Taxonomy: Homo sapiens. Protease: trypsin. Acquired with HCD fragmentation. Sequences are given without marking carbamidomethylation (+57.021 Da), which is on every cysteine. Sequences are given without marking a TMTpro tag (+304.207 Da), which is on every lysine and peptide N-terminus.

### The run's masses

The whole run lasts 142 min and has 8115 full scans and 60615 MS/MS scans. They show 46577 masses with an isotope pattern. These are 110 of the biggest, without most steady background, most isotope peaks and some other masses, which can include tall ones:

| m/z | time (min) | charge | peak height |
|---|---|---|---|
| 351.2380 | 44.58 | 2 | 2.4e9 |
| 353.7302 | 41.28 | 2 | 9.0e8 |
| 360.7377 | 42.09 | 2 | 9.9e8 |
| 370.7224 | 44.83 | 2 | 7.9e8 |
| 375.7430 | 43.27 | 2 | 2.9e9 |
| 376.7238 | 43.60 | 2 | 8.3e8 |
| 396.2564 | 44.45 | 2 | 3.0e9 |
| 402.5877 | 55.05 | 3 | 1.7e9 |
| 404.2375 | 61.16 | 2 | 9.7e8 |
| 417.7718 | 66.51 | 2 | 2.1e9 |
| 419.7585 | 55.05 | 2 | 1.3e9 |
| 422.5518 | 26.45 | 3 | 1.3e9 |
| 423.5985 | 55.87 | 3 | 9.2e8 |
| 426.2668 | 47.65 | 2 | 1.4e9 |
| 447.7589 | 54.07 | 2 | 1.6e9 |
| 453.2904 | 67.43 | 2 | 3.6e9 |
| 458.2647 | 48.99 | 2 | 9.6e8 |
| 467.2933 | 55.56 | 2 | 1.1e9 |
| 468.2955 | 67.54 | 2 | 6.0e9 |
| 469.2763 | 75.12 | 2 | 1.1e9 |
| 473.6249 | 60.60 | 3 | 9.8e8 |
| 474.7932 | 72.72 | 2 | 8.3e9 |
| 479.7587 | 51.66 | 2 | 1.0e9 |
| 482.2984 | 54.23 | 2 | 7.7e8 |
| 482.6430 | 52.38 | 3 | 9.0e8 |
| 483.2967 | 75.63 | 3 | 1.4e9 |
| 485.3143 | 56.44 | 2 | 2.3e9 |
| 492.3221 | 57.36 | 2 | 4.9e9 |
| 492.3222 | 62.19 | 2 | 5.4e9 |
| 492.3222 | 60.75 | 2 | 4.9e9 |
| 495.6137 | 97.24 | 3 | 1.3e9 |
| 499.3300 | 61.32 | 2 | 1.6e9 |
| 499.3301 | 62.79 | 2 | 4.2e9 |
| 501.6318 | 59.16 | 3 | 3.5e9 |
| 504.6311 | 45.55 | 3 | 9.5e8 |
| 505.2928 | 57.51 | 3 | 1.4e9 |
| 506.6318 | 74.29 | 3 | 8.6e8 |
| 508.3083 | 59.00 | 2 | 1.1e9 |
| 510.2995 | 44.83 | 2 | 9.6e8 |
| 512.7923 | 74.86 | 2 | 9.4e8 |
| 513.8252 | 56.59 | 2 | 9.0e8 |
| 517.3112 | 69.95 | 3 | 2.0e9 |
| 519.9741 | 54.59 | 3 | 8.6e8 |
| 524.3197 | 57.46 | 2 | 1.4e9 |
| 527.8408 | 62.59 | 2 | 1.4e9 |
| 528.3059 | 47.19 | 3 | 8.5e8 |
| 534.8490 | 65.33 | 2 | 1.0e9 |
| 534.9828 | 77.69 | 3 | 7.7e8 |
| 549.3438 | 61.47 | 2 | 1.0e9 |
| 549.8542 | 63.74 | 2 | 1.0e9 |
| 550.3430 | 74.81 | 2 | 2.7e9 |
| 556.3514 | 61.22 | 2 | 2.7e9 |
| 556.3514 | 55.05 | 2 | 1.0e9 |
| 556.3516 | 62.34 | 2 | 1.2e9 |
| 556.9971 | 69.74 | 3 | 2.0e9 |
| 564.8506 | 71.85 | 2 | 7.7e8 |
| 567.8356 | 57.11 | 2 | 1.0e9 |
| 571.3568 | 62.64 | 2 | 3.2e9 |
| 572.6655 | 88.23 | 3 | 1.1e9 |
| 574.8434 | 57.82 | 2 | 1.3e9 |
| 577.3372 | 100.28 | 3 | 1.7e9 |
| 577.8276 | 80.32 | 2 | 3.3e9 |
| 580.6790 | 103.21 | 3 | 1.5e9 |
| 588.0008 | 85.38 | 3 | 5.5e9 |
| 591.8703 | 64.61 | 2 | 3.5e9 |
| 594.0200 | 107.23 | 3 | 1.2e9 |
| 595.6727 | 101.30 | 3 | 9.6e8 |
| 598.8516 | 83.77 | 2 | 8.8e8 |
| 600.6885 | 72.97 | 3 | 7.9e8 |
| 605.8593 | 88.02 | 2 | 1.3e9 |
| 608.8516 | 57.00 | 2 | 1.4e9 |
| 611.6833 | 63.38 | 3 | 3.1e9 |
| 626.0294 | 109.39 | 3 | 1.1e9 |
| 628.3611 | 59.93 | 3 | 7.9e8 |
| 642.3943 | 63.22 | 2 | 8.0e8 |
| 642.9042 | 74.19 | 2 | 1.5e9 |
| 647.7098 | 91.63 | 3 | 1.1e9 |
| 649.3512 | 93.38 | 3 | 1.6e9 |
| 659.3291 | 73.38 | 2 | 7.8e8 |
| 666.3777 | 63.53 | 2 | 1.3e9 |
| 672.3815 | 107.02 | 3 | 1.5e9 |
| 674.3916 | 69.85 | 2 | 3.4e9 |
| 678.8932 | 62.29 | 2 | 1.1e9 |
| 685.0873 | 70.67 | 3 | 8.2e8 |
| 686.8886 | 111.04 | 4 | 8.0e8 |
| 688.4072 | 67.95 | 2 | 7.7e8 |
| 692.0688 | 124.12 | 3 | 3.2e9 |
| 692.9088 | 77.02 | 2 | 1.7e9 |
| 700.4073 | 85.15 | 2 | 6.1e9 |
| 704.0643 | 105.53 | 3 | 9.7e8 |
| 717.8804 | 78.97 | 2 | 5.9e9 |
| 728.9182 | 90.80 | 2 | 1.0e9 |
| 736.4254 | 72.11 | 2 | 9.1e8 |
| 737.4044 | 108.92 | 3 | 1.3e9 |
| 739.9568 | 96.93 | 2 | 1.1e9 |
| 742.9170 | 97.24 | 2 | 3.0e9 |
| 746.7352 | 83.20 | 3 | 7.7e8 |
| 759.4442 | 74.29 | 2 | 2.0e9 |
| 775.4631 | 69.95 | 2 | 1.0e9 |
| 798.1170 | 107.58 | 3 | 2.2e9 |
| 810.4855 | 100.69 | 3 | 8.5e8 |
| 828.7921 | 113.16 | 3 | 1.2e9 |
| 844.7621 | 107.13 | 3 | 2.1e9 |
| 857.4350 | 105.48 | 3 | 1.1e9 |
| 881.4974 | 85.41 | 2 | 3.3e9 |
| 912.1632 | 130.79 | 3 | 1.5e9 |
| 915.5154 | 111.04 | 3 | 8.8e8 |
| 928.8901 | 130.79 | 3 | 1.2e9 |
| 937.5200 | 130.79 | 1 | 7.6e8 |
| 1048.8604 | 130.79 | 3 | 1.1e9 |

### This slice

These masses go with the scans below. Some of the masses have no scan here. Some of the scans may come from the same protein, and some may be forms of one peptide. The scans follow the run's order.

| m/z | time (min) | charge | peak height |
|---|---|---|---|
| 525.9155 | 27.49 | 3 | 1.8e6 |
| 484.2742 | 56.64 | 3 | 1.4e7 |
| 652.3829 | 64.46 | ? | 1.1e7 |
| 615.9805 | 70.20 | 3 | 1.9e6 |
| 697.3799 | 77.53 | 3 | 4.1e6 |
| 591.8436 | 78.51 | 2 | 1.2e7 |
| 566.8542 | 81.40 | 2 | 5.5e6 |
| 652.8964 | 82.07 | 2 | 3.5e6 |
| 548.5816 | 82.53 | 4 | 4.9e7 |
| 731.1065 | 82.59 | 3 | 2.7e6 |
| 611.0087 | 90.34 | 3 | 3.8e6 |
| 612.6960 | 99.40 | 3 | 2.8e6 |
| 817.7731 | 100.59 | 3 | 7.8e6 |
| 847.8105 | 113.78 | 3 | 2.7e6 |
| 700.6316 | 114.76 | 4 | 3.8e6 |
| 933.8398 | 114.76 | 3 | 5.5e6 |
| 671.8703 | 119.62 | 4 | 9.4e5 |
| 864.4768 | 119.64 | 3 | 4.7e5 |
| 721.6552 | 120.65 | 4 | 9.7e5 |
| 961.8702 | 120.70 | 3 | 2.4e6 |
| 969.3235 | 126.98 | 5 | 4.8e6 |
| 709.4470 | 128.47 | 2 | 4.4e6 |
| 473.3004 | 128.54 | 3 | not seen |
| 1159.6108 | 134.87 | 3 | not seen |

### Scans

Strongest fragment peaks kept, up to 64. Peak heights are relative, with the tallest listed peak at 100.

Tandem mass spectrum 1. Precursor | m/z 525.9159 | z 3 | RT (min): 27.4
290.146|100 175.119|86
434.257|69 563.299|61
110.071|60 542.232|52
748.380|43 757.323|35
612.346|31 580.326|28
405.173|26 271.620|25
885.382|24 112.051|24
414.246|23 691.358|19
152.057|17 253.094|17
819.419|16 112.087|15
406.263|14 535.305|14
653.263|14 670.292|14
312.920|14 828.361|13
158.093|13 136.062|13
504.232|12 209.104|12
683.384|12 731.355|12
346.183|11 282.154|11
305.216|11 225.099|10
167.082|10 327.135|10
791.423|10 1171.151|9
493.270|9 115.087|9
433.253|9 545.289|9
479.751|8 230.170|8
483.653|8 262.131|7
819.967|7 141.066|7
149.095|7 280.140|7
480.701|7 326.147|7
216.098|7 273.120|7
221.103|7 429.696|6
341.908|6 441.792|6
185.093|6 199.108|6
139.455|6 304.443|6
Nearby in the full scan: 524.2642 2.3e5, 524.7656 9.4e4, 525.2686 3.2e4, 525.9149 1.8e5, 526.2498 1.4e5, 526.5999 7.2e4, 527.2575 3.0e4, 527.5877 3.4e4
Peaks accounted for: 110.071 (Imm-H), 112.087 (Imm-R-NH3), 158.093 (y1-NH3), 175.119 (y1), 216.098 (int. SQ), 225.099 (int. HD-CO), 253.094 (int. HD), 271.620 (y4 2+), 273.120 (y2-NH3), 290.146 (y2), 305.216 (tag ion), 327.135 (y5-NH3 2+), 405.173 (y3), 406.263 (a1), 434.257 (b1), 535.305 (a2), 542.232 (y4), 545.289 (b2-H2O), 563.299 (b2), 653.263 (y5-NH3), 670.292 (y5), 691.358 (b3), 731.355 (b4-NH3), 748.380 (b4), 757.323 (y6), 791.423 (a5), 819.419 (b5), 828.361 (y7), 885.382 (y8)
Peptide: EEQGASQHDDR (prob. 0.99)
Protein: Synaptopodin (SYNPO, Q8N3V7)

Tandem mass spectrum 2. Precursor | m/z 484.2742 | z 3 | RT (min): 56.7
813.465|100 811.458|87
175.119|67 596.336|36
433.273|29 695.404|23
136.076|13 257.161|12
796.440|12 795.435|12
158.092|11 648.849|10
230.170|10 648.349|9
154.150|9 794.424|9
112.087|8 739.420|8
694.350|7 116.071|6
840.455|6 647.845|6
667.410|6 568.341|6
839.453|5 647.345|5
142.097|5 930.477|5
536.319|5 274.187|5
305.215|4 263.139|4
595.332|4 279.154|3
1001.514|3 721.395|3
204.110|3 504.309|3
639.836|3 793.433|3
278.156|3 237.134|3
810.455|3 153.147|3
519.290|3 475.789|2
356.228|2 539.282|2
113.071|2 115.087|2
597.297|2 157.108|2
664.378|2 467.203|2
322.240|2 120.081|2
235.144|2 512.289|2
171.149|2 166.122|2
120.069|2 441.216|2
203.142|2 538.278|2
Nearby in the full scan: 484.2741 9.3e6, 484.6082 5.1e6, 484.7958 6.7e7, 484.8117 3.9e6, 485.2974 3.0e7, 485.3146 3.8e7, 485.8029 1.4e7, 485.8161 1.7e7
Peaks accounted for: 112.087 (Imm-R-NH3), 120.081 (Imm-F), 157.108 (y1-H2O), 158.092 (y1-NH3), 175.119 (y1), 305.215 (tag ion), 433.273 (b1), 504.309 (b2), 597.297 (y5), 694.350 (y6), 930.477 (y8-NH3), 1001.514 (y9-NH3)
Peptide: QAPRPSFSTR (prob. 0.99)
Protein: Synaptopodin (SYNPO, Q8N3V7)

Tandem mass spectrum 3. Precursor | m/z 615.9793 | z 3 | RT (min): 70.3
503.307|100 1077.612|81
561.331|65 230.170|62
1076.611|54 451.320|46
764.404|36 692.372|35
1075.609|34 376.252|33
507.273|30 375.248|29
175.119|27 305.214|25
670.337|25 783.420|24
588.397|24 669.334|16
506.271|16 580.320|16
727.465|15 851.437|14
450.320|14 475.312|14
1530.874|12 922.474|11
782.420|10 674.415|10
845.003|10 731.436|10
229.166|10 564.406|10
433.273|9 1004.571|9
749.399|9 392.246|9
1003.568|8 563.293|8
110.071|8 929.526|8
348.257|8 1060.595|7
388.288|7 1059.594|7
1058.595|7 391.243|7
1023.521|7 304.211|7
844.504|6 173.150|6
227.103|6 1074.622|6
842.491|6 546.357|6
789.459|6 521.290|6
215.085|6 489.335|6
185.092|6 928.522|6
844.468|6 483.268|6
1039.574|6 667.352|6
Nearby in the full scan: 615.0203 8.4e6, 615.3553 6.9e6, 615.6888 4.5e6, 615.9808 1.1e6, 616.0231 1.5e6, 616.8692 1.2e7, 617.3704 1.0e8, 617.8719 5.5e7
Peaks accounted for: 175.119 (y1), 305.214 (tag ion), 348.257 (a1), 376.252 (b1), 433.273 (b2), 483.268 (y5), 561.331 (b3), 563.293 (y6-NH3), 580.320 (y6), 667.352 (y7), 692.372 (b4), 764.404 (y8), 851.437 (y9), 922.474 (y10), 1023.521 (y11)
Peptide: AGQMMTASPSPGPGPR (prob. 0.99)
Protein: Synaptopodin (SYNPO, Q8N3V7)

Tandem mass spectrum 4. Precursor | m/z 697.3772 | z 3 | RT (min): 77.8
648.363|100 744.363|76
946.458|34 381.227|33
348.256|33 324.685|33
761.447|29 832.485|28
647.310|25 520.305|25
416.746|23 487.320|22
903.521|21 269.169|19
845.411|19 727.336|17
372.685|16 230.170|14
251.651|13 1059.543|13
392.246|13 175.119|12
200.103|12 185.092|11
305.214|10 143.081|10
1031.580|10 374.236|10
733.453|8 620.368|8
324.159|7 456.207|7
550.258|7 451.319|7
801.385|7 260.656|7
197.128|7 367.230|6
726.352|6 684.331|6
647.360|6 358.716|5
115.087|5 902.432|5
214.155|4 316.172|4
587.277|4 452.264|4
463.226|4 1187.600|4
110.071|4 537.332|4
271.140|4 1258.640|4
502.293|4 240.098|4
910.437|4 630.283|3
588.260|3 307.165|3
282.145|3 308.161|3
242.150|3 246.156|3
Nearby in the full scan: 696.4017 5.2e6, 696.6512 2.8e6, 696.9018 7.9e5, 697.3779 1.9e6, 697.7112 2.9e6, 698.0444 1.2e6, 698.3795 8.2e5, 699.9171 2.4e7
Peaks accounted for: 115.087 (int. AA-CO), 143.081 (int. AA), 175.119 (y1), 185.092 (int. PS), 200.103 (int. AQ), 214.155 (int. QI-CO), 242.150 (int. QI), 271.140 (int. AAQ), 282.145 (int. PPS), 305.214 (tag ion), 324.159 (y6 2+), 372.685 (y7 2+), 392.246 (b1), 463.226 (y4), 502.293 (b2-H2O), 520.305 (b2), 550.258 (y5), 620.368 (a3), 630.283 (y6-NH3), 647.310 (y6), 648.363 (b3), 726.352 (y7-H2O), 727.336 (y7-NH3), 733.453 (a4), 744.363 (y7), 761.447 (b4), 832.485 (b5), 845.411 (y8), 903.521 (b6), 946.458 (y9), 1031.580 (b7), 1059.543 (y10), 1187.600 (y11), 1258.640 (y12)
Peptide: SQQIAAQLTTPPSSNSR (prob. 0.99)
Protein: Synaptopodin (SYNPO, Q8N3V7)

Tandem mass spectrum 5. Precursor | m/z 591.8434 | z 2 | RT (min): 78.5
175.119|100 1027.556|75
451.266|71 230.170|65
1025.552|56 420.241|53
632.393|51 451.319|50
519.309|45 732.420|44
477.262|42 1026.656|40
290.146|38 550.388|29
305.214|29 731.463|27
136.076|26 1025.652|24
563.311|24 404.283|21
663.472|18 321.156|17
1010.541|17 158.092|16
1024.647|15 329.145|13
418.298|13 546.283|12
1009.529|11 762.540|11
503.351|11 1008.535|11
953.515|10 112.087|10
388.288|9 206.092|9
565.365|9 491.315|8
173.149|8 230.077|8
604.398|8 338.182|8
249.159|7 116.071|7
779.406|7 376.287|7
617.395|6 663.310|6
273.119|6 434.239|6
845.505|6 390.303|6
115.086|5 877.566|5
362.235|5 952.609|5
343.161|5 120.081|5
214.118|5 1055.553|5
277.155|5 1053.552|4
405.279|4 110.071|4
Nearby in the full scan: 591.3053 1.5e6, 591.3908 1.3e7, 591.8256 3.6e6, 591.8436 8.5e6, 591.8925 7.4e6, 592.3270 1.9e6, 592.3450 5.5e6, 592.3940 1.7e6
Peaks accounted for: 112.087 (Imm-R-NH3), 136.076 (Imm-Y), 158.092 (y1-NH3), 175.119 (y1), 305.214 (tag ion), 321.156 (y2-NH3), 329.145 (int. VND), 338.182 (y2), 343.161 (int. NDL), 376.287 (a1), 404.283 (b1), 434.239 (y3-NH3), 451.266 (y3), 503.351 (b2), 617.395 (b3), 663.310 (y5-NH3), 732.420 (b4), 779.406 (y6), 845.505 (b5)
Peptide: VVNDLYR (prob. 0.99)
Protein: Protein LRATD2 (LRATD2, Q96KN1)

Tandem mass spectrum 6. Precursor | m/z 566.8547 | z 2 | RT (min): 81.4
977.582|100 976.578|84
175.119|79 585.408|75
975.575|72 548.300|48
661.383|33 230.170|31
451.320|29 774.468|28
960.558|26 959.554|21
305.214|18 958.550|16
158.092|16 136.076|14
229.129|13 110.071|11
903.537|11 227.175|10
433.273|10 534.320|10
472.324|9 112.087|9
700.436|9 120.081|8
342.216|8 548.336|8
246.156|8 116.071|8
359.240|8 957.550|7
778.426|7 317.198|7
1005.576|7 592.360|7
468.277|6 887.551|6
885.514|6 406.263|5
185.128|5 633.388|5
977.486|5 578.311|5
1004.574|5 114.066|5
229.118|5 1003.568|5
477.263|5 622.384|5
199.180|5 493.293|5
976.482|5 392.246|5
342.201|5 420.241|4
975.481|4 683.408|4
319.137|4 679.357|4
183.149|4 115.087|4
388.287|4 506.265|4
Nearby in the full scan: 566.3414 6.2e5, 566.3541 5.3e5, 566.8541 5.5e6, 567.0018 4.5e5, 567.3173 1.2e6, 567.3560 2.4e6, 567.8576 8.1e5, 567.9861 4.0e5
Peaks accounted for: 112.087 (Imm-R-NH3), 158.092 (y1-NH3), 175.119 (y1), 229.129 (y2-NH3), 246.156 (y2), 305.214 (tag ion), 342.201 (int. DIL), 342.216 (y3-NH3), 359.240 (y3), 433.273 (b1), 472.324 (y4), 548.300 (b2), 585.408 (y5), 633.388 (a3), 661.383 (b3), 683.408 (y6-NH3), 700.436 (y6), 774.468 (b4), 887.551 (b5)
Peptide: QDILLAR (prob. 0.99)
Protein: Guanine nucleotide-binding protein subunit alpha-12 (GNA12, Q03113) (or a close relative)

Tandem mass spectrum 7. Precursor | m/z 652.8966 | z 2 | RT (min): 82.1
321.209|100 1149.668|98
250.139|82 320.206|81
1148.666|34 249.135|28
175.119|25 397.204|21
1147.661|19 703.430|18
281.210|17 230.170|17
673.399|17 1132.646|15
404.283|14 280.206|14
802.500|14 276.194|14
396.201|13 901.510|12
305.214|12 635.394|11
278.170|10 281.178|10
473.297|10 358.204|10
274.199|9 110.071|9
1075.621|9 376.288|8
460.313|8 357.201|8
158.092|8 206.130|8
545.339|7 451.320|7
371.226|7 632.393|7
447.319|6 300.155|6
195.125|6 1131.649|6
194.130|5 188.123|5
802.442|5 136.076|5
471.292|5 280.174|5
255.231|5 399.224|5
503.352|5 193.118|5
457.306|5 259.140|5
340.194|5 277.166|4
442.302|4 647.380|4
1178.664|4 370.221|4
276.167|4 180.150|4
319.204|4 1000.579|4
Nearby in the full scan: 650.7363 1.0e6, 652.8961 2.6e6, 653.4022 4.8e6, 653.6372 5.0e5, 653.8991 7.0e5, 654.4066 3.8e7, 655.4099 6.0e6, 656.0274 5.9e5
Peaks accounted for: 158.092 (y1-NH3), 175.119 (y1), 259.140 (y2-NH3), 276.167 (y2), 305.214 (tag ion), 376.288 (a1), 404.283 (b1), 503.352 (b2), 632.393 (b3), 673.399 (y6), 703.430 (b4), 802.442 (y7), 802.500 (b5), 901.510 (y8)
Peptide: VVEAVVQTR (prob. 0.99)
Protein: KN motif and ankyrin repeat domain-containing protein 1 (KANK1, Q14678)

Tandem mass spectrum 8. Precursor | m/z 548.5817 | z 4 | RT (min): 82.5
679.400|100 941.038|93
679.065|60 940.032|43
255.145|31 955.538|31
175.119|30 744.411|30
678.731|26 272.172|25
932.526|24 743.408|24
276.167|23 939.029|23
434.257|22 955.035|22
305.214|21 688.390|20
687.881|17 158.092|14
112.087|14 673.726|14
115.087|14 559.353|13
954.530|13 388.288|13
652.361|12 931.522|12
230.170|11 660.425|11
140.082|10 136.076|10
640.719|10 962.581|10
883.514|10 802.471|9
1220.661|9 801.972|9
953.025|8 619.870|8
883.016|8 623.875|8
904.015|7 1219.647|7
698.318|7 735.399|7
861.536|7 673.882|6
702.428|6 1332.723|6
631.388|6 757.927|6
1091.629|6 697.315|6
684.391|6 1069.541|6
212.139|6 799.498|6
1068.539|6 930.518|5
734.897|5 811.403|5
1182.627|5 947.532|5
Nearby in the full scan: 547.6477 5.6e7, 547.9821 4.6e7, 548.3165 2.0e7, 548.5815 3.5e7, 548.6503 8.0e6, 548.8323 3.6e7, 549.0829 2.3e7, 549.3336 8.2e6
Peaks accounted for: 112.087 (Imm-R-NH3), 158.092 (y1-NH3), 175.119 (y1), 255.145 (y2-NH3), 272.172 (y2), 305.214 (tag ion), 434.257 (b1), 559.353 (y8 2+), 623.875 (y9 2+), 640.719 (b12 3+), 652.361 (b9 2+), 660.425 (b3), 687.881 (b10 2+), 688.390 (y10 2+), 757.927 (y11-NH3 2+), 799.498 (b4-NH3)
Peptide: ELLREETGAALKPR (prob. 0.99)
Protein: Collagen alpha-1(XVIII) chain (COL18A1, P39060)

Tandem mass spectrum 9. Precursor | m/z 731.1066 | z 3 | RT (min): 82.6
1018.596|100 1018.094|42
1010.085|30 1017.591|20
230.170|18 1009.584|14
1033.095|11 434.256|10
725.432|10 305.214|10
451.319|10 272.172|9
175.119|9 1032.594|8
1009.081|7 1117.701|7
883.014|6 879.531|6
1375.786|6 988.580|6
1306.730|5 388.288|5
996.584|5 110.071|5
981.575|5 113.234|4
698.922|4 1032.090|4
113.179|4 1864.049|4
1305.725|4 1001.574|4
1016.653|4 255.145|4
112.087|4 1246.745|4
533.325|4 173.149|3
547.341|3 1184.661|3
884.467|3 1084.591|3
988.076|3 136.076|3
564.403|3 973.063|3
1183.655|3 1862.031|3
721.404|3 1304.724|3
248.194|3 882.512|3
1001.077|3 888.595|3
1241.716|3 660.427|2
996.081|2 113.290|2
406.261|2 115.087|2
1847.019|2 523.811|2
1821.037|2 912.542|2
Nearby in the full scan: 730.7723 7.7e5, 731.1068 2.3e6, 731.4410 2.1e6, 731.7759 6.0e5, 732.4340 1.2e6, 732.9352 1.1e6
The same neutral mass as scan 8, in a different charge state and at about the same time. Recurring here: scan 8's b1, b3, y1 and y2.
Peaks accounted for: 112.087 (Imm-R-NH3), 175.119 (y1), 255.145 (y2-NH3), 272.172 (y2), 305.214 (tag ion), 406.261 (a1), 434.256 (b1), 547.341 (b2), 660.427 (b3), 725.432 (parent-NH3 3+), 879.531 (y13 2+), 888.595 (y5), 1016.653 (y7), 1117.701 (y8), 1246.745 (y9), 1375.786 (y10)
Peptide: ELLREETGAALKPR (prob. 0.99)
Protein: Collagen alpha-1(XVIII) chain (COL18A1, P39060)

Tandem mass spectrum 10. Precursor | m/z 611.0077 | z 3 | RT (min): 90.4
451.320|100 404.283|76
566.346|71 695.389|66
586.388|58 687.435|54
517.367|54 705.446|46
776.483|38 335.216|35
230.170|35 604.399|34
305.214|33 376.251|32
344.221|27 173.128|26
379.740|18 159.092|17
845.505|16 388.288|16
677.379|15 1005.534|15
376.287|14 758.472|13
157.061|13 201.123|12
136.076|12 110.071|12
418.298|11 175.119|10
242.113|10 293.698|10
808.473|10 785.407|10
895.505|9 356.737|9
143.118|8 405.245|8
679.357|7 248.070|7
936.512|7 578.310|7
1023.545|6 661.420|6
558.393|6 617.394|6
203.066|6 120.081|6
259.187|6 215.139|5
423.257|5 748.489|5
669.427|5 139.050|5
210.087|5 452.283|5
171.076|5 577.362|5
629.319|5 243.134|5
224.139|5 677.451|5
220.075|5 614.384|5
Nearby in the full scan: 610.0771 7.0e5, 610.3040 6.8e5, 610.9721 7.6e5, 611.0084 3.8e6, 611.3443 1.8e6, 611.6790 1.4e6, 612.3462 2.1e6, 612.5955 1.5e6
Peaks accounted for: 173.128 (int. IS-CO), 201.123 (int. IS), 215.139 (int. LE-CO), 220.075 (int. CS-CO), 243.134 (int. LE), 248.070 (int. CS), 305.214 (tag ion), 376.287 (a1), 404.283 (b1), 451.320 (y1), 517.367 (b2), 566.346 (y2), 586.388 (b3-H2O), 604.399 (b3), 677.379 (y3-H2O), 677.451 (a4), 687.435 (b4-H2O), 695.389 (y3), 705.446 (b4), 748.489 (a5), 758.472 (b5-H2O), 776.483 (b5), 808.473 (y4), 895.505 (y5), 936.512 (b6), 1005.534 (b7-H2O), 1023.545 (b7)
Peptide: VISTACSLEDK (prob. 0.99)
Protein: Quinone oxidoreductase-like protein 1 (CRYZL1, O95825)

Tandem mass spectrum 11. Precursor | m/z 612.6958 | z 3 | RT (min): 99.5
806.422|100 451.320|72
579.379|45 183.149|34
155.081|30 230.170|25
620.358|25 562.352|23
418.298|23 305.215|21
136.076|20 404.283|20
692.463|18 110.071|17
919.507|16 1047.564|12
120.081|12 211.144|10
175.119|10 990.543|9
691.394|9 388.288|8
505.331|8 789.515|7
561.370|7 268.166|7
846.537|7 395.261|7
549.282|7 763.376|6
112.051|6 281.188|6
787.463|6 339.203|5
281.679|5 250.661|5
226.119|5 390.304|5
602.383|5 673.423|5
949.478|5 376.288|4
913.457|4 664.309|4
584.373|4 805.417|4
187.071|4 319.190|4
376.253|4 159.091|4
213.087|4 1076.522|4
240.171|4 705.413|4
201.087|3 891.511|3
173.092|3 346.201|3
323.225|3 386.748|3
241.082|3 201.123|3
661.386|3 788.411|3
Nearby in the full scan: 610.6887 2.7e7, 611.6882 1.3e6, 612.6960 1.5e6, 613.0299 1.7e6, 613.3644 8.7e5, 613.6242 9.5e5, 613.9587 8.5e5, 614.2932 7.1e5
Peaks accounted for: 155.081 (int. GP), 183.149 (int. PL-CO), 187.071 (int. DA), 211.144 (int. PL), 226.119 (int. AGP), 268.166 (int. GPL), 281.679 (y2-NH3 2+), 305.215 (tag ion), 339.203 (int. PLQ), 386.748 (y4-NH3 2+), 390.304 (a1), 395.261 (y4 2+), 418.298 (b1), 451.320 (y1), 505.331 (b2), 561.370 (y2-H2O), 562.352 (y2-NH3), 579.379 (y2), 620.358 (b3), 691.394 (b4), 692.463 (y3), 788.411 (b5-H2O), 789.515 (y4), 806.422 (b5), 846.537 (y5), 891.511 (a6), 919.507 (b6), 990.543 (b7), 1047.564 (b8)
Peptide: LSDADLAGPLQK (prob. 0.99)
Protein: Condensin complex subunit 1 (NCAPD2, Q15021)

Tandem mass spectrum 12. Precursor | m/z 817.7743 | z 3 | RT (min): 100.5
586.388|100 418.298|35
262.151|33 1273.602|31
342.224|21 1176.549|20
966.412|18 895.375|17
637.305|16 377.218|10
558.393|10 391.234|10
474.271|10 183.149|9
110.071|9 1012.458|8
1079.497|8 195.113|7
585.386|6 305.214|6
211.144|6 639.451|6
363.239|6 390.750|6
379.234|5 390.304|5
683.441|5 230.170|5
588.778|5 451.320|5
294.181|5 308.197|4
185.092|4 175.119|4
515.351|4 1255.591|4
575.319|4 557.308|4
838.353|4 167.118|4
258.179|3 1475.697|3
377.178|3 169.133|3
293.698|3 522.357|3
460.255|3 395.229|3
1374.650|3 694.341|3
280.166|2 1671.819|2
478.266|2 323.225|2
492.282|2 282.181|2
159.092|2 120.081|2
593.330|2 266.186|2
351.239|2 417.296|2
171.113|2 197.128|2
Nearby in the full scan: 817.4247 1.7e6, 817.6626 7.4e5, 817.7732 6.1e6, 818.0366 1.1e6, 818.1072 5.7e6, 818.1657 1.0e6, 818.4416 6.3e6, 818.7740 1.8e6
Peaks accounted for: 167.118 (int. PP-CO), 169.133 (int. PV-CO), 175.119 (y1), 183.149 (int. PL-CO), 195.113 (int. PP), 197.128 (int. PV), 211.144 (int. PL), 262.151 (y2), 282.181 (int. PLA), 294.181 (int. PPV), 305.214 (tag ion), 308.197 (int. PPL), 377.178 (y3), 379.234 (int. PPLA), 390.304 (a1), 391.234 (int. PPPV), 395.229 (int. PPVT), 418.298 (b1), 460.255 (int. PAPPP), 492.282 (int. PPPVT), 515.351 (b2), 558.393 (a3), 586.388 (b3), 588.778 (y12 2+), 593.330 (int. PPPVTT), 637.305 (y13 2+), 683.441 (b4), 838.353 (y8), 895.375 (y9), 966.412 (y10), 1079.497 (y11), 1176.549 (y12), 1255.591 (y13-H2O), 1273.602 (y13), 1374.650 (y14), 1475.697 (y15), 1671.819 (y17)
Peptide: LPAPPPVTTPPLAGGSSTEDSR (prob. 0.99)
Protein: Collagen alpha-1(XVIII) chain (COL18A1, P39060)

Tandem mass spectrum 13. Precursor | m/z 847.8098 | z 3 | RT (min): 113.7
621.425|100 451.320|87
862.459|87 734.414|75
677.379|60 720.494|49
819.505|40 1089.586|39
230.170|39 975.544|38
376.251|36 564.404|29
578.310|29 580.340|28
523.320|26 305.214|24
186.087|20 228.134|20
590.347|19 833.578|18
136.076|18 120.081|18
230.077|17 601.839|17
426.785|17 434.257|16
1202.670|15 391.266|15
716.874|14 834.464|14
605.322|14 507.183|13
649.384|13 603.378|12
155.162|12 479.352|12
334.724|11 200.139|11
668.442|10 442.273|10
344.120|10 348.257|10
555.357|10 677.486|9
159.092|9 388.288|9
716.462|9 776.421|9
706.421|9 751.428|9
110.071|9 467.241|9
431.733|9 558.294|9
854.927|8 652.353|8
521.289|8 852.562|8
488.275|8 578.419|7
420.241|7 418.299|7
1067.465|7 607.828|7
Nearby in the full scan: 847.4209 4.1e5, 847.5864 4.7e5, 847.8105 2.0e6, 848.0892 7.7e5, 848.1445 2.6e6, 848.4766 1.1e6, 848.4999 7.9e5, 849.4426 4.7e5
Peaks accounted for: 136.076 (Imm-Y), 186.087 (int. GQ), 200.139 (int. IN-CO), 228.134 (int. IN), 230.077 (int. ND), 305.214 (tag ion), 344.120 (int. NDN), 434.257 (b1), 451.320 (y1), 507.183 (int. NDNY), 521.289 (b2), 564.404 (y2), 578.310 (b3), 621.425 (y3), 649.384 (a4), 677.379 (b4), 720.494 (y4), 833.578 (y5), 834.464 (a6), 862.459 (b6), 975.544 (b7), 1089.586 (b8), 1202.670 (b9)
Peptide: ESGVGQININDNYLVGLK (prob. 0.99)
Protein: KN motif and ankyrin repeat domain-containing protein 1 (KANK1, Q14678)

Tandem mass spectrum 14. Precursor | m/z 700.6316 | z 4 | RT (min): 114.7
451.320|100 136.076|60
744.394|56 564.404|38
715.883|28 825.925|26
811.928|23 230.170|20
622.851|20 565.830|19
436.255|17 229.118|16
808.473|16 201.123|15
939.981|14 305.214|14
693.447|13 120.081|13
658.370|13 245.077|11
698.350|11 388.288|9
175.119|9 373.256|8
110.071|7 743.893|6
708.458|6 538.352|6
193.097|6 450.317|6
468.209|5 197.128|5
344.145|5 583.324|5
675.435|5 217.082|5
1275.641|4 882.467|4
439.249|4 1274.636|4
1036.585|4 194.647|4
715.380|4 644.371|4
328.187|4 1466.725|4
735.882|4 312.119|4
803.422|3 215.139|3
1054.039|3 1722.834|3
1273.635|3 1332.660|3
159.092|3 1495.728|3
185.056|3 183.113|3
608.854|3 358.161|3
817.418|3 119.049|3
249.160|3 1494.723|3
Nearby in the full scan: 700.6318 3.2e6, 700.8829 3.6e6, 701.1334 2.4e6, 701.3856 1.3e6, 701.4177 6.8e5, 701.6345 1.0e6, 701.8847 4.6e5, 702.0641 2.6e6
Peaks accounted for: 120.081 (Imm-F), 136.076 (Imm-Y), 201.123 (int. ID-CO), 217.082 (int. DE-CO), 229.118 (int. ID), 245.077 (int. DE), 305.214 (tag ion), 344.145 (int. DLD), 358.161 (int. LDE), 436.255 (b1), 451.320 (y1), 564.404 (y2), 565.830 (b4 2+), 583.324 (b2), 622.851 (b5 2+), 658.370 (b6 2+), 675.435 (y3-H2O), 693.447 (y3), 698.350 (b3), 715.883 (b7 2+), 735.882 (b8-NH3 2+), 744.394 (b8 2+), 808.473 (y4), 817.418 (b9-NH3 2+), 825.925 (b9 2+), 882.467 (b10 2+), 939.981 (b11 2+), 1036.585 (y6), 1054.039 (b13 2+)
Peptide: MFDKNADGYIDLDELK (prob. 0.99)
Protein: Troponin C, slow skeletal and cardiac muscles (TNNC1, P63316)

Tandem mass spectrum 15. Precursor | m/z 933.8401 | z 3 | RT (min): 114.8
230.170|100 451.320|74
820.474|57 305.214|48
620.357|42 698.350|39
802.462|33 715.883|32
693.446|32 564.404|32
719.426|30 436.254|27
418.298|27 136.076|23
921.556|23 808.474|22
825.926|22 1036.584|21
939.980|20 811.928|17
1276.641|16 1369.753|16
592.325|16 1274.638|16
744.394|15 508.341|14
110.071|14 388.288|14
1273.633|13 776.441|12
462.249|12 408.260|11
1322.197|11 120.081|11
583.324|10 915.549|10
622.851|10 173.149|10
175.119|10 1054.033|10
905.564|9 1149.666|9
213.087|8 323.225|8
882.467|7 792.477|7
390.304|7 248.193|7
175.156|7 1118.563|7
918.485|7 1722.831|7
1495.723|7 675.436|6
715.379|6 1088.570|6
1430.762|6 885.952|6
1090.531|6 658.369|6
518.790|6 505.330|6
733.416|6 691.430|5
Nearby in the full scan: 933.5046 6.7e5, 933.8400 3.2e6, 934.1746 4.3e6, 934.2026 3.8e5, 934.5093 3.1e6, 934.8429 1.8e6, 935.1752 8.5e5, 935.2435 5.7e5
The same neutral mass as scan 14, at another charge and at about the same time. The peaks in common include scan 14's b10 2+, b11 2+, b13 2+, y1, y2, y3, y4 and y6.
Peaks accounted for: 120.081 (Imm-F), 136.076 (Imm-Y), 305.214 (tag ion), 408.260 (a1), 436.254 (b1), 451.320 (y1), 518.790 (y6 2+), 564.404 (y2), 583.324 (b2), 622.851 (b5 2+), 658.369 (b6 2+), 675.436 (y3-H2O), 693.446 (y3), 698.350 (b3), 715.883 (b7 2+), 733.416 (int. DKNA), 744.394 (b8 2+), 808.474 (y4), 825.926 (b9 2+), 882.467 (b10 2+), 921.556 (y5), 939.980 (b11 2+), 1036.584 (y6), 1054.033 (b13 2+), 1118.563 (b14 2+), 1149.666 (y7), 1369.753 (y9), 1430.762 (b7)
Peptide: MFDKNADGYIDLDELK (prob. 0.99)
Protein: Troponin C, slow skeletal and cardiac muscles (TNNC1, P63316)

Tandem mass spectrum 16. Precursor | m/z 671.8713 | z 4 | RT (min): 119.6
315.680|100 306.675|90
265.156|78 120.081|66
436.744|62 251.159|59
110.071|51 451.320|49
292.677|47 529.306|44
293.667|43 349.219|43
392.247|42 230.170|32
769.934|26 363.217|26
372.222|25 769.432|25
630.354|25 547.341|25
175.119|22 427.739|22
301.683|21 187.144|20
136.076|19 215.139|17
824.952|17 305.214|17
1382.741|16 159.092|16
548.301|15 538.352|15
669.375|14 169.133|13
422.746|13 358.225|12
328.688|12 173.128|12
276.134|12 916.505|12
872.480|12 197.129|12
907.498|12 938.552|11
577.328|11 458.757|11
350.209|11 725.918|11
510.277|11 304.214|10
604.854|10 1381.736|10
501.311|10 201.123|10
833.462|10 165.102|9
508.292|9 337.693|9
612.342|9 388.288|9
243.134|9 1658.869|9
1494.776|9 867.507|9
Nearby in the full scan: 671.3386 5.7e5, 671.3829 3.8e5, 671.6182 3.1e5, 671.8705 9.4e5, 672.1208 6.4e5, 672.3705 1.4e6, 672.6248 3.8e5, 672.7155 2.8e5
Peaks accounted for: 110.071 (Imm-H), 120.081 (Imm-F), 173.128 (int. SL-CO), 175.119 (y1), 187.144 (int. TL-CO), 197.129 (int. TL-H2O), 201.123 (int. SL), 215.139 (int. TL), 243.134 (int. LE), 265.156 (b2 2+), 276.134 (int. FQ), 304.214 (y2 2+), 305.214 (tag ion), 306.675 (b3-H2O 2+), 315.680 (b3 2+), 363.217 (b4-H2O 2+), 372.222 (b4 2+), 392.247 (b1), 427.739 (b5-H2O 2+), 436.744 (b5 2+), 501.311 (a2), 510.277 (b6 2+), 529.306 (b2), 547.341 (y6 2+), 604.854 (y7 2+), 612.342 (b3-H2O), 630.354 (b3), 669.375 (y8 2+), 725.918 (y9 2+), 769.432 (y10 2+), 769.934 (y10 2+ iso1), 824.952 (y11-NH3 2+), 833.462 (y11 2+), 867.507 (y4), 872.480 (b5)
Peptide: SHTLEFQSLEDLIMEKR (prob. 0.99)
Protein: Protein LRATD2 (LRATD2, Q96KN1)

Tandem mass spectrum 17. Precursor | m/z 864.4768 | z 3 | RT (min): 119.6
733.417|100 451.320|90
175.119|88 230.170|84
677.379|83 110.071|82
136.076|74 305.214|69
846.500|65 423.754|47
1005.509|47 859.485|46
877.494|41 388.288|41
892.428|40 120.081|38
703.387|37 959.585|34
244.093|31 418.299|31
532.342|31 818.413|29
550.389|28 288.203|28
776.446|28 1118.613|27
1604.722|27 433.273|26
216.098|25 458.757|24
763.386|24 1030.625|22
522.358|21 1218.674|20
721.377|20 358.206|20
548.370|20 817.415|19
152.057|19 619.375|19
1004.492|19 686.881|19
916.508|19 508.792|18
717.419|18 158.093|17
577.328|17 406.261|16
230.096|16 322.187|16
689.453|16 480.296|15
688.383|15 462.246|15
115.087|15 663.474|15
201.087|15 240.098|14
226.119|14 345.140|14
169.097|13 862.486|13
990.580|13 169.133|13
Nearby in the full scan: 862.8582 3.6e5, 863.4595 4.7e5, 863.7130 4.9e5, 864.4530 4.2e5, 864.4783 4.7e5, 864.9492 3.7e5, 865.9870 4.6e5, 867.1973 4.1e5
Peaks accounted for: 120.081 (Imm-F), 158.093 (y1-NH3), 175.119 (y1), 305.214 (tag ion), 322.187 (y2), 345.140 (int. TNE), 433.273 (b1), 532.342 (b2), 619.375 (b3), 733.417 (b4), 763.386 (y6), 846.500 (b5), 892.428 (y7), 959.585 (b6), 1005.509 (y8), 1030.625 (b7)
Peptide: QVSNLLATNEVLLEQNAQFR (prob. 0.99)
Protein: Zinc finger CCCH domain-containing protein 10 (ZC3H10, Q96K80)

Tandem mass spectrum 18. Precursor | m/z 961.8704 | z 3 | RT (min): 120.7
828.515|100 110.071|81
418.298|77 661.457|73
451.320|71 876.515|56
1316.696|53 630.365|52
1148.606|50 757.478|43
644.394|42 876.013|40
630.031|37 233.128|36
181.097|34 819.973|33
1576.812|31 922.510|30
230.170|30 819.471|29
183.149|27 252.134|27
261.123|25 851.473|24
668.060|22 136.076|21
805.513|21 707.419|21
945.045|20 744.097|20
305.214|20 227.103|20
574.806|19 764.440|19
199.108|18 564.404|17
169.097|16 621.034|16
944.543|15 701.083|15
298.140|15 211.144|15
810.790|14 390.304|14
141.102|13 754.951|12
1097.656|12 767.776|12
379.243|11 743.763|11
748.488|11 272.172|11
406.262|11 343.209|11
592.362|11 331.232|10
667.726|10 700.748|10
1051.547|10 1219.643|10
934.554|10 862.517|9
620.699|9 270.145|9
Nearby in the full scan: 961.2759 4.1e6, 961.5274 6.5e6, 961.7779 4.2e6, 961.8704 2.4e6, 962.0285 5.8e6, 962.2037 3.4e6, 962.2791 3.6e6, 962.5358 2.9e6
Peaks accounted for: 136.076 (Imm-Y), 252.134 (int. GPP), 270.145 (int. APT), 272.172 (y2), 298.140 (int. APE), 305.214 (tag ion), 343.209 (y3), 390.304 (a1), 418.298 (b1), 574.806 (y12 2+), 644.394 (b3), 707.419 (y7), 757.478 (b4), 764.440 (y8), 828.515 (b5), 851.473 (y9), 922.510 (y10), 1051.547 (y11), 1097.656 (b8), 1148.606 (y12), 1219.643 (y13), 1316.696 (y14), 1576.812 (y16)
Peptide: LPELAPTAPLPYPAPEASGPPAVAPR (prob. 0.99)
Protein: Vacuolar protein sorting-associated protein 37B (VPS37B, Q9H9H4)

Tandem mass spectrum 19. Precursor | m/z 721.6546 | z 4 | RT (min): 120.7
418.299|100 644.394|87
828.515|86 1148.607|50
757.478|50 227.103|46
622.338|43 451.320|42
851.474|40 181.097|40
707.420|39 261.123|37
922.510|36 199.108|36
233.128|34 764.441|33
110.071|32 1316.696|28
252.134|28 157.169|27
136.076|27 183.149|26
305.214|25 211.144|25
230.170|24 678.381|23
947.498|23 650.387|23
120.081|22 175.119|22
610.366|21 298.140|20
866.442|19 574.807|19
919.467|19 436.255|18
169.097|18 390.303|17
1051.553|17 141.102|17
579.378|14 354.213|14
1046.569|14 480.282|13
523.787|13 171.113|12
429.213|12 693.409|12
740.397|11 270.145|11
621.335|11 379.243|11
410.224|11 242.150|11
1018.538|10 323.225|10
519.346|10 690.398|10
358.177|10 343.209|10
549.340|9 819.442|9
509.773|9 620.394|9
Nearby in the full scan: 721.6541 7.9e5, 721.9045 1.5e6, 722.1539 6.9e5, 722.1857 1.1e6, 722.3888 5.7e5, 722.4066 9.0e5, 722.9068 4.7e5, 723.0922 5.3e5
The same neutral mass as scan 18, in a different charge state and at about the same time. Recurring here: that scan's y7, y8, y9, y10, y11, y12, y12 2+ and y14.
Peaks accounted for: 136.076 (Imm-Y), 141.102 (int. AP-CO), 169.097 (int. AP), 171.113 (int. AV), 175.119 (y1), 181.097 (int. PT-H2O), 183.149 (int. PL-CO), 199.108 (int. PT), 211.144 (int. PL), 227.103 (int. PE), 233.128 (int. PY-CO), 242.150 (int. AVA), 252.134 (int. GPP), 261.123 (int. PY), 270.145 (int. APT), 298.140 (int. APE), 305.214 (tag ion), 343.209 (y3), 354.213 (y7 2+), 358.177 (int. PYP), 390.303 (a1), 418.299 (b1), 429.213 (int. PYPA), 436.255 (int. PPAVA), 480.282 (int. PTAPL), 574.807 (y12 2+), 610.366 (y6), 644.394 (b3), 690.398 (y7-NH3), 707.420 (y7), 757.478 (b4), 764.441 (y8), 828.515 (b5), 851.474 (y9), 922.510 (y10), 1051.553 (y11), 1148.607 (y12), 1316.696 (y14)
Peptide: LPELAPTAPLPYPAPEASGPPAVAPR (prob. 0.99)
Protein: Vacuolar protein sorting-associated protein 37B (VPS37B, Q9H9H4)

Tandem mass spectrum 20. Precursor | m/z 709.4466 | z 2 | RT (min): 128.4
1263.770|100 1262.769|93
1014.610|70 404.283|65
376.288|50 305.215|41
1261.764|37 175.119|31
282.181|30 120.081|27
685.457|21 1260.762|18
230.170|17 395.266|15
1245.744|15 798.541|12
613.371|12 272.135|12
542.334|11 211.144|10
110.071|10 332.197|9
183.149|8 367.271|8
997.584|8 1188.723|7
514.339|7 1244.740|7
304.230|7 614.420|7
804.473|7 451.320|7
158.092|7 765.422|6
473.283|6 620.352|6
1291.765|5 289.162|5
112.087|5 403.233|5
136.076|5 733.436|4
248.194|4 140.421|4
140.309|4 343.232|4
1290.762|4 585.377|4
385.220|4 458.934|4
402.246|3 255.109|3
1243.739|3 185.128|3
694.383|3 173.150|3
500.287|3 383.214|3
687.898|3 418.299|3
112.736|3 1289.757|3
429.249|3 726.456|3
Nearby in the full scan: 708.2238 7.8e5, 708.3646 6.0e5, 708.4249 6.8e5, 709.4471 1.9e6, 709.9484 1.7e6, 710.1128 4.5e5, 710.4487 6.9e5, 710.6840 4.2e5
Peaks accounted for: 112.087 (Imm-R-NH3), 120.081 (Imm-F), 158.092 (y1-NH3), 175.119 (y1), 272.135 (y2-NH3), 282.181 (int. PLA), 289.162 (y2), 305.215 (tag ion), 332.197 (int. ALF), 376.288 (a1), 385.220 (y3-NH3), 395.266 (int. PLAL), 402.246 (y3), 403.233 (int. ALFA), 404.283 (b1), 473.283 (y4), 542.334 (int. PLALF), 613.371 (int. PLALFA), 614.420 (b3), 620.352 (y5), 685.457 (b4), 733.436 (y6), 798.541 (b5), 804.473 (y7), 997.584 (y9-NH3), 1014.610 (y9)
Peptide: VPLALFALNR (prob. 0.99)
Protein: Xaa-Pro dipeptidase (PEPD, P12955)

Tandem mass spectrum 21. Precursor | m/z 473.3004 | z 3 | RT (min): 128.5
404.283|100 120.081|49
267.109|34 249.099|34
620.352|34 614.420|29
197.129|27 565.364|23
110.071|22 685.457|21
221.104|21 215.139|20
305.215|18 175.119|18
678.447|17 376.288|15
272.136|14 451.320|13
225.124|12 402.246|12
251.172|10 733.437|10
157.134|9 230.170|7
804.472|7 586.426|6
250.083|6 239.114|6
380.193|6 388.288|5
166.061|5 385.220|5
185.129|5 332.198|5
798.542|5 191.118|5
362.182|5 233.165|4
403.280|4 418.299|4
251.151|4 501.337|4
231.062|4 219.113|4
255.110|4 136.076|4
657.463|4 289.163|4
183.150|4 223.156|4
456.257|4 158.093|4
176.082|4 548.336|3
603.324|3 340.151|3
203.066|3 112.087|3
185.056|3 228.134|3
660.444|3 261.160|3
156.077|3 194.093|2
The same neutral mass as scan 20, at another charge and at about the same time. Shared peaks include scan 20's b4, b5, y1, y2, y3, y5, y6 and y7.
Peaks accounted for: 112.087 (Imm-R-NH3), 120.081 (Imm-F), 157.134 (int. LA-CO), 158.093 (y1-NH3), 175.119 (y1), 185.129 (int. LA), 191.118 (int. FA-CO), 219.113 (int. FA), 228.134 (int. LN), 233.165 (int. LF-CO), 261.160 (int. LF), 272.136 (y2-NH3), 289.163 (y2), 305.215 (tag ion), 332.198 (int. ALF), 376.288 (a1), 385.220 (y3-NH3), 402.246 (y3), 404.283 (b1), 456.257 (y4-NH3), 501.337 (b2), 586.426 (a3), 603.324 (y5-NH3), 614.420 (b3), 620.352 (y5), 657.463 (a4), 685.457 (b4), 733.437 (y6), 798.542 (b5), 804.472 (y7)
Peptide: VPLALFALNR (prob. 0.99)
Protein: Xaa-Pro dipeptidase (PEPD, P12955)

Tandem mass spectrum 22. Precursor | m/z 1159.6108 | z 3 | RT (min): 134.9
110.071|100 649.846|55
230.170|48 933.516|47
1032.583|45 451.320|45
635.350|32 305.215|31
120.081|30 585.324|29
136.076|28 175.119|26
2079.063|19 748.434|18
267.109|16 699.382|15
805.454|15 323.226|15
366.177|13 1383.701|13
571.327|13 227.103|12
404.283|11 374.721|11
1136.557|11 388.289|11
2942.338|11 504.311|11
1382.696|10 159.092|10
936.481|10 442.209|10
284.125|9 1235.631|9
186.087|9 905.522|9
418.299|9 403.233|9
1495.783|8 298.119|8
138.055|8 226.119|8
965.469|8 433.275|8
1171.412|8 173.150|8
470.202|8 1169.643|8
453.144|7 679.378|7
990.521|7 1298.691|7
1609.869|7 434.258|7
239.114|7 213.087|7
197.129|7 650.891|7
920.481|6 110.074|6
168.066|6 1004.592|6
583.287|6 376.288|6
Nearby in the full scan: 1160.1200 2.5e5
Peaks accounted for: 110.071 (Imm-H), 120.081 (Imm-F), 136.076 (Imm-Y), 159.092 (Imm-W), 175.119 (y1), 186.087 (int. GQ), 197.129 (int. VP), 227.103 (int. PE), 239.114 (int. HE-CO), 267.109 (int. HE), 284.125 (int. PEG), 305.215 (tag ion), 366.177 (int. VHE), 433.275 (b1), 470.202 (int. PEGW), 504.311 (b2), 583.287 (int. PEGWL), 585.324 (b8 2+), 635.350 (b3), 649.846 (b9 2+), 679.378 (y5), 699.382 (b10 2+), 748.434 (b4), 805.454 (b5), 905.522 (a6), 933.516 (b6), 936.481 (y7), 990.521 (b15 2+), 1004.592 (a7), 1032.583 (b7), 1136.557 (y9), 1169.643 (b8), 1235.631 (y10), 1298.691 (b9), 1382.696 (y11), 1383.701 (y11 iso1), 1495.783 (y12)
Peptide: QAMLGQVHEVPEGWLIFVAEQEELYVR isolated at M+2 (prob. 0.99)
Protein: Collagen alpha-1(XVIII) chain (COL18A1, P39060)

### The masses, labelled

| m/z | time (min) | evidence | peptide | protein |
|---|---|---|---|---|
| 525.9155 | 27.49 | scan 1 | EEQGASQHDDR | SYNPO |
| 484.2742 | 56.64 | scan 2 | QAPRPSFSTR | SYNPO |
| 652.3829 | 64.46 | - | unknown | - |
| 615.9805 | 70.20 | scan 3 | AGQMMTASPSPGPGPR | SYNPO |
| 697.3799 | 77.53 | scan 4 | SQQIAAQLTTPPSSNSR | SYNPO |
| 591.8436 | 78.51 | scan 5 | VVNDLYR | LRATD2 |
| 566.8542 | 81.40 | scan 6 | QDILLAR | GNA12 (or a close relative) |
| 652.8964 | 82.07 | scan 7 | VVEAVVQTR | KANK1 |
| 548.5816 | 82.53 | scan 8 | ELLREETGAALKPR | COL18A1 |
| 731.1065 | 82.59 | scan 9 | ELLREETGAALKPR | COL18A1 |
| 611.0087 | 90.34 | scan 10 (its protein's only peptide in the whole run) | VISTACSLEDK | CRYZL1 (rests on one peptide) |
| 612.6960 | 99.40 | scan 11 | LSDADLAGPLQK | NCAPD2 |
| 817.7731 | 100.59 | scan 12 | LPAPPPVTTPPLAGGSSTEDSR | COL18A1 |
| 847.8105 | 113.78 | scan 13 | ESGVGQININDNYLVGLK | KANK1 |
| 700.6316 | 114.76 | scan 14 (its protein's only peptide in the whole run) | MFDKNADGYIDLDELK | TNNC1 (rests on one peptide) |
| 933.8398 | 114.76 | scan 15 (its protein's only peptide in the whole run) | MFDKNADGYIDLDELK | TNNC1 (rests on one peptide) |
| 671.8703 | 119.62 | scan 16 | SHTLEFQSLEDLIMEKR | LRATD2 |
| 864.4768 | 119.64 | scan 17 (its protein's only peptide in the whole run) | QVSNLLATNEVLLEQNAQFR | ZC3H10 (rests on one peptide) |
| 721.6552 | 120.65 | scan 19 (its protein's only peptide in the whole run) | LPELAPTAPLPYPAPEASGPPAVAPR | VPS37B (rests on one peptide) |
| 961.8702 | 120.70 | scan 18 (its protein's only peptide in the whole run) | LPELAPTAPLPYPAPEASGPPAVAPR | VPS37B (rests on one peptide) |
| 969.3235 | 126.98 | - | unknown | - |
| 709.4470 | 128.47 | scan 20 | VPLALFALNR | PEPD |
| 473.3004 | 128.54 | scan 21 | VPLALFALNR | PEPD |
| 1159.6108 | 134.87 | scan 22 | QAMLGQVHEVPEGWLIFVAEQEELYVR isolated at M+2 | COL18A1 |

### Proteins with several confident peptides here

- Scans 1, 2, 3 and 4: 4 peptides of Synaptopodin (SYNPO, Q8N3V7). These scans cover residues 93-103, 113-128, 153-169 and 904-913 of its 929 residues.
- Scans 5 and 16: 2 peptides of Protein LRATD2 (LRATD2, Q96KN1). These scans cover residues 166-172 and 239-255 of its 310 residues.
- Scans 7 and 13: 2 peptides of KN motif and ankyrin repeat domain-containing protein 1 (KANK1, Q14678). These scans cover residues 515-523 and 758-775 of its 1352 residues.
- Scans 8, 9, 12 and 22: 3 peptides of Collagen alpha-1(XVIII) chain (COL18A1, P39060). These scans cover residues 675-710 and 1452-1478 of its 1754 residues.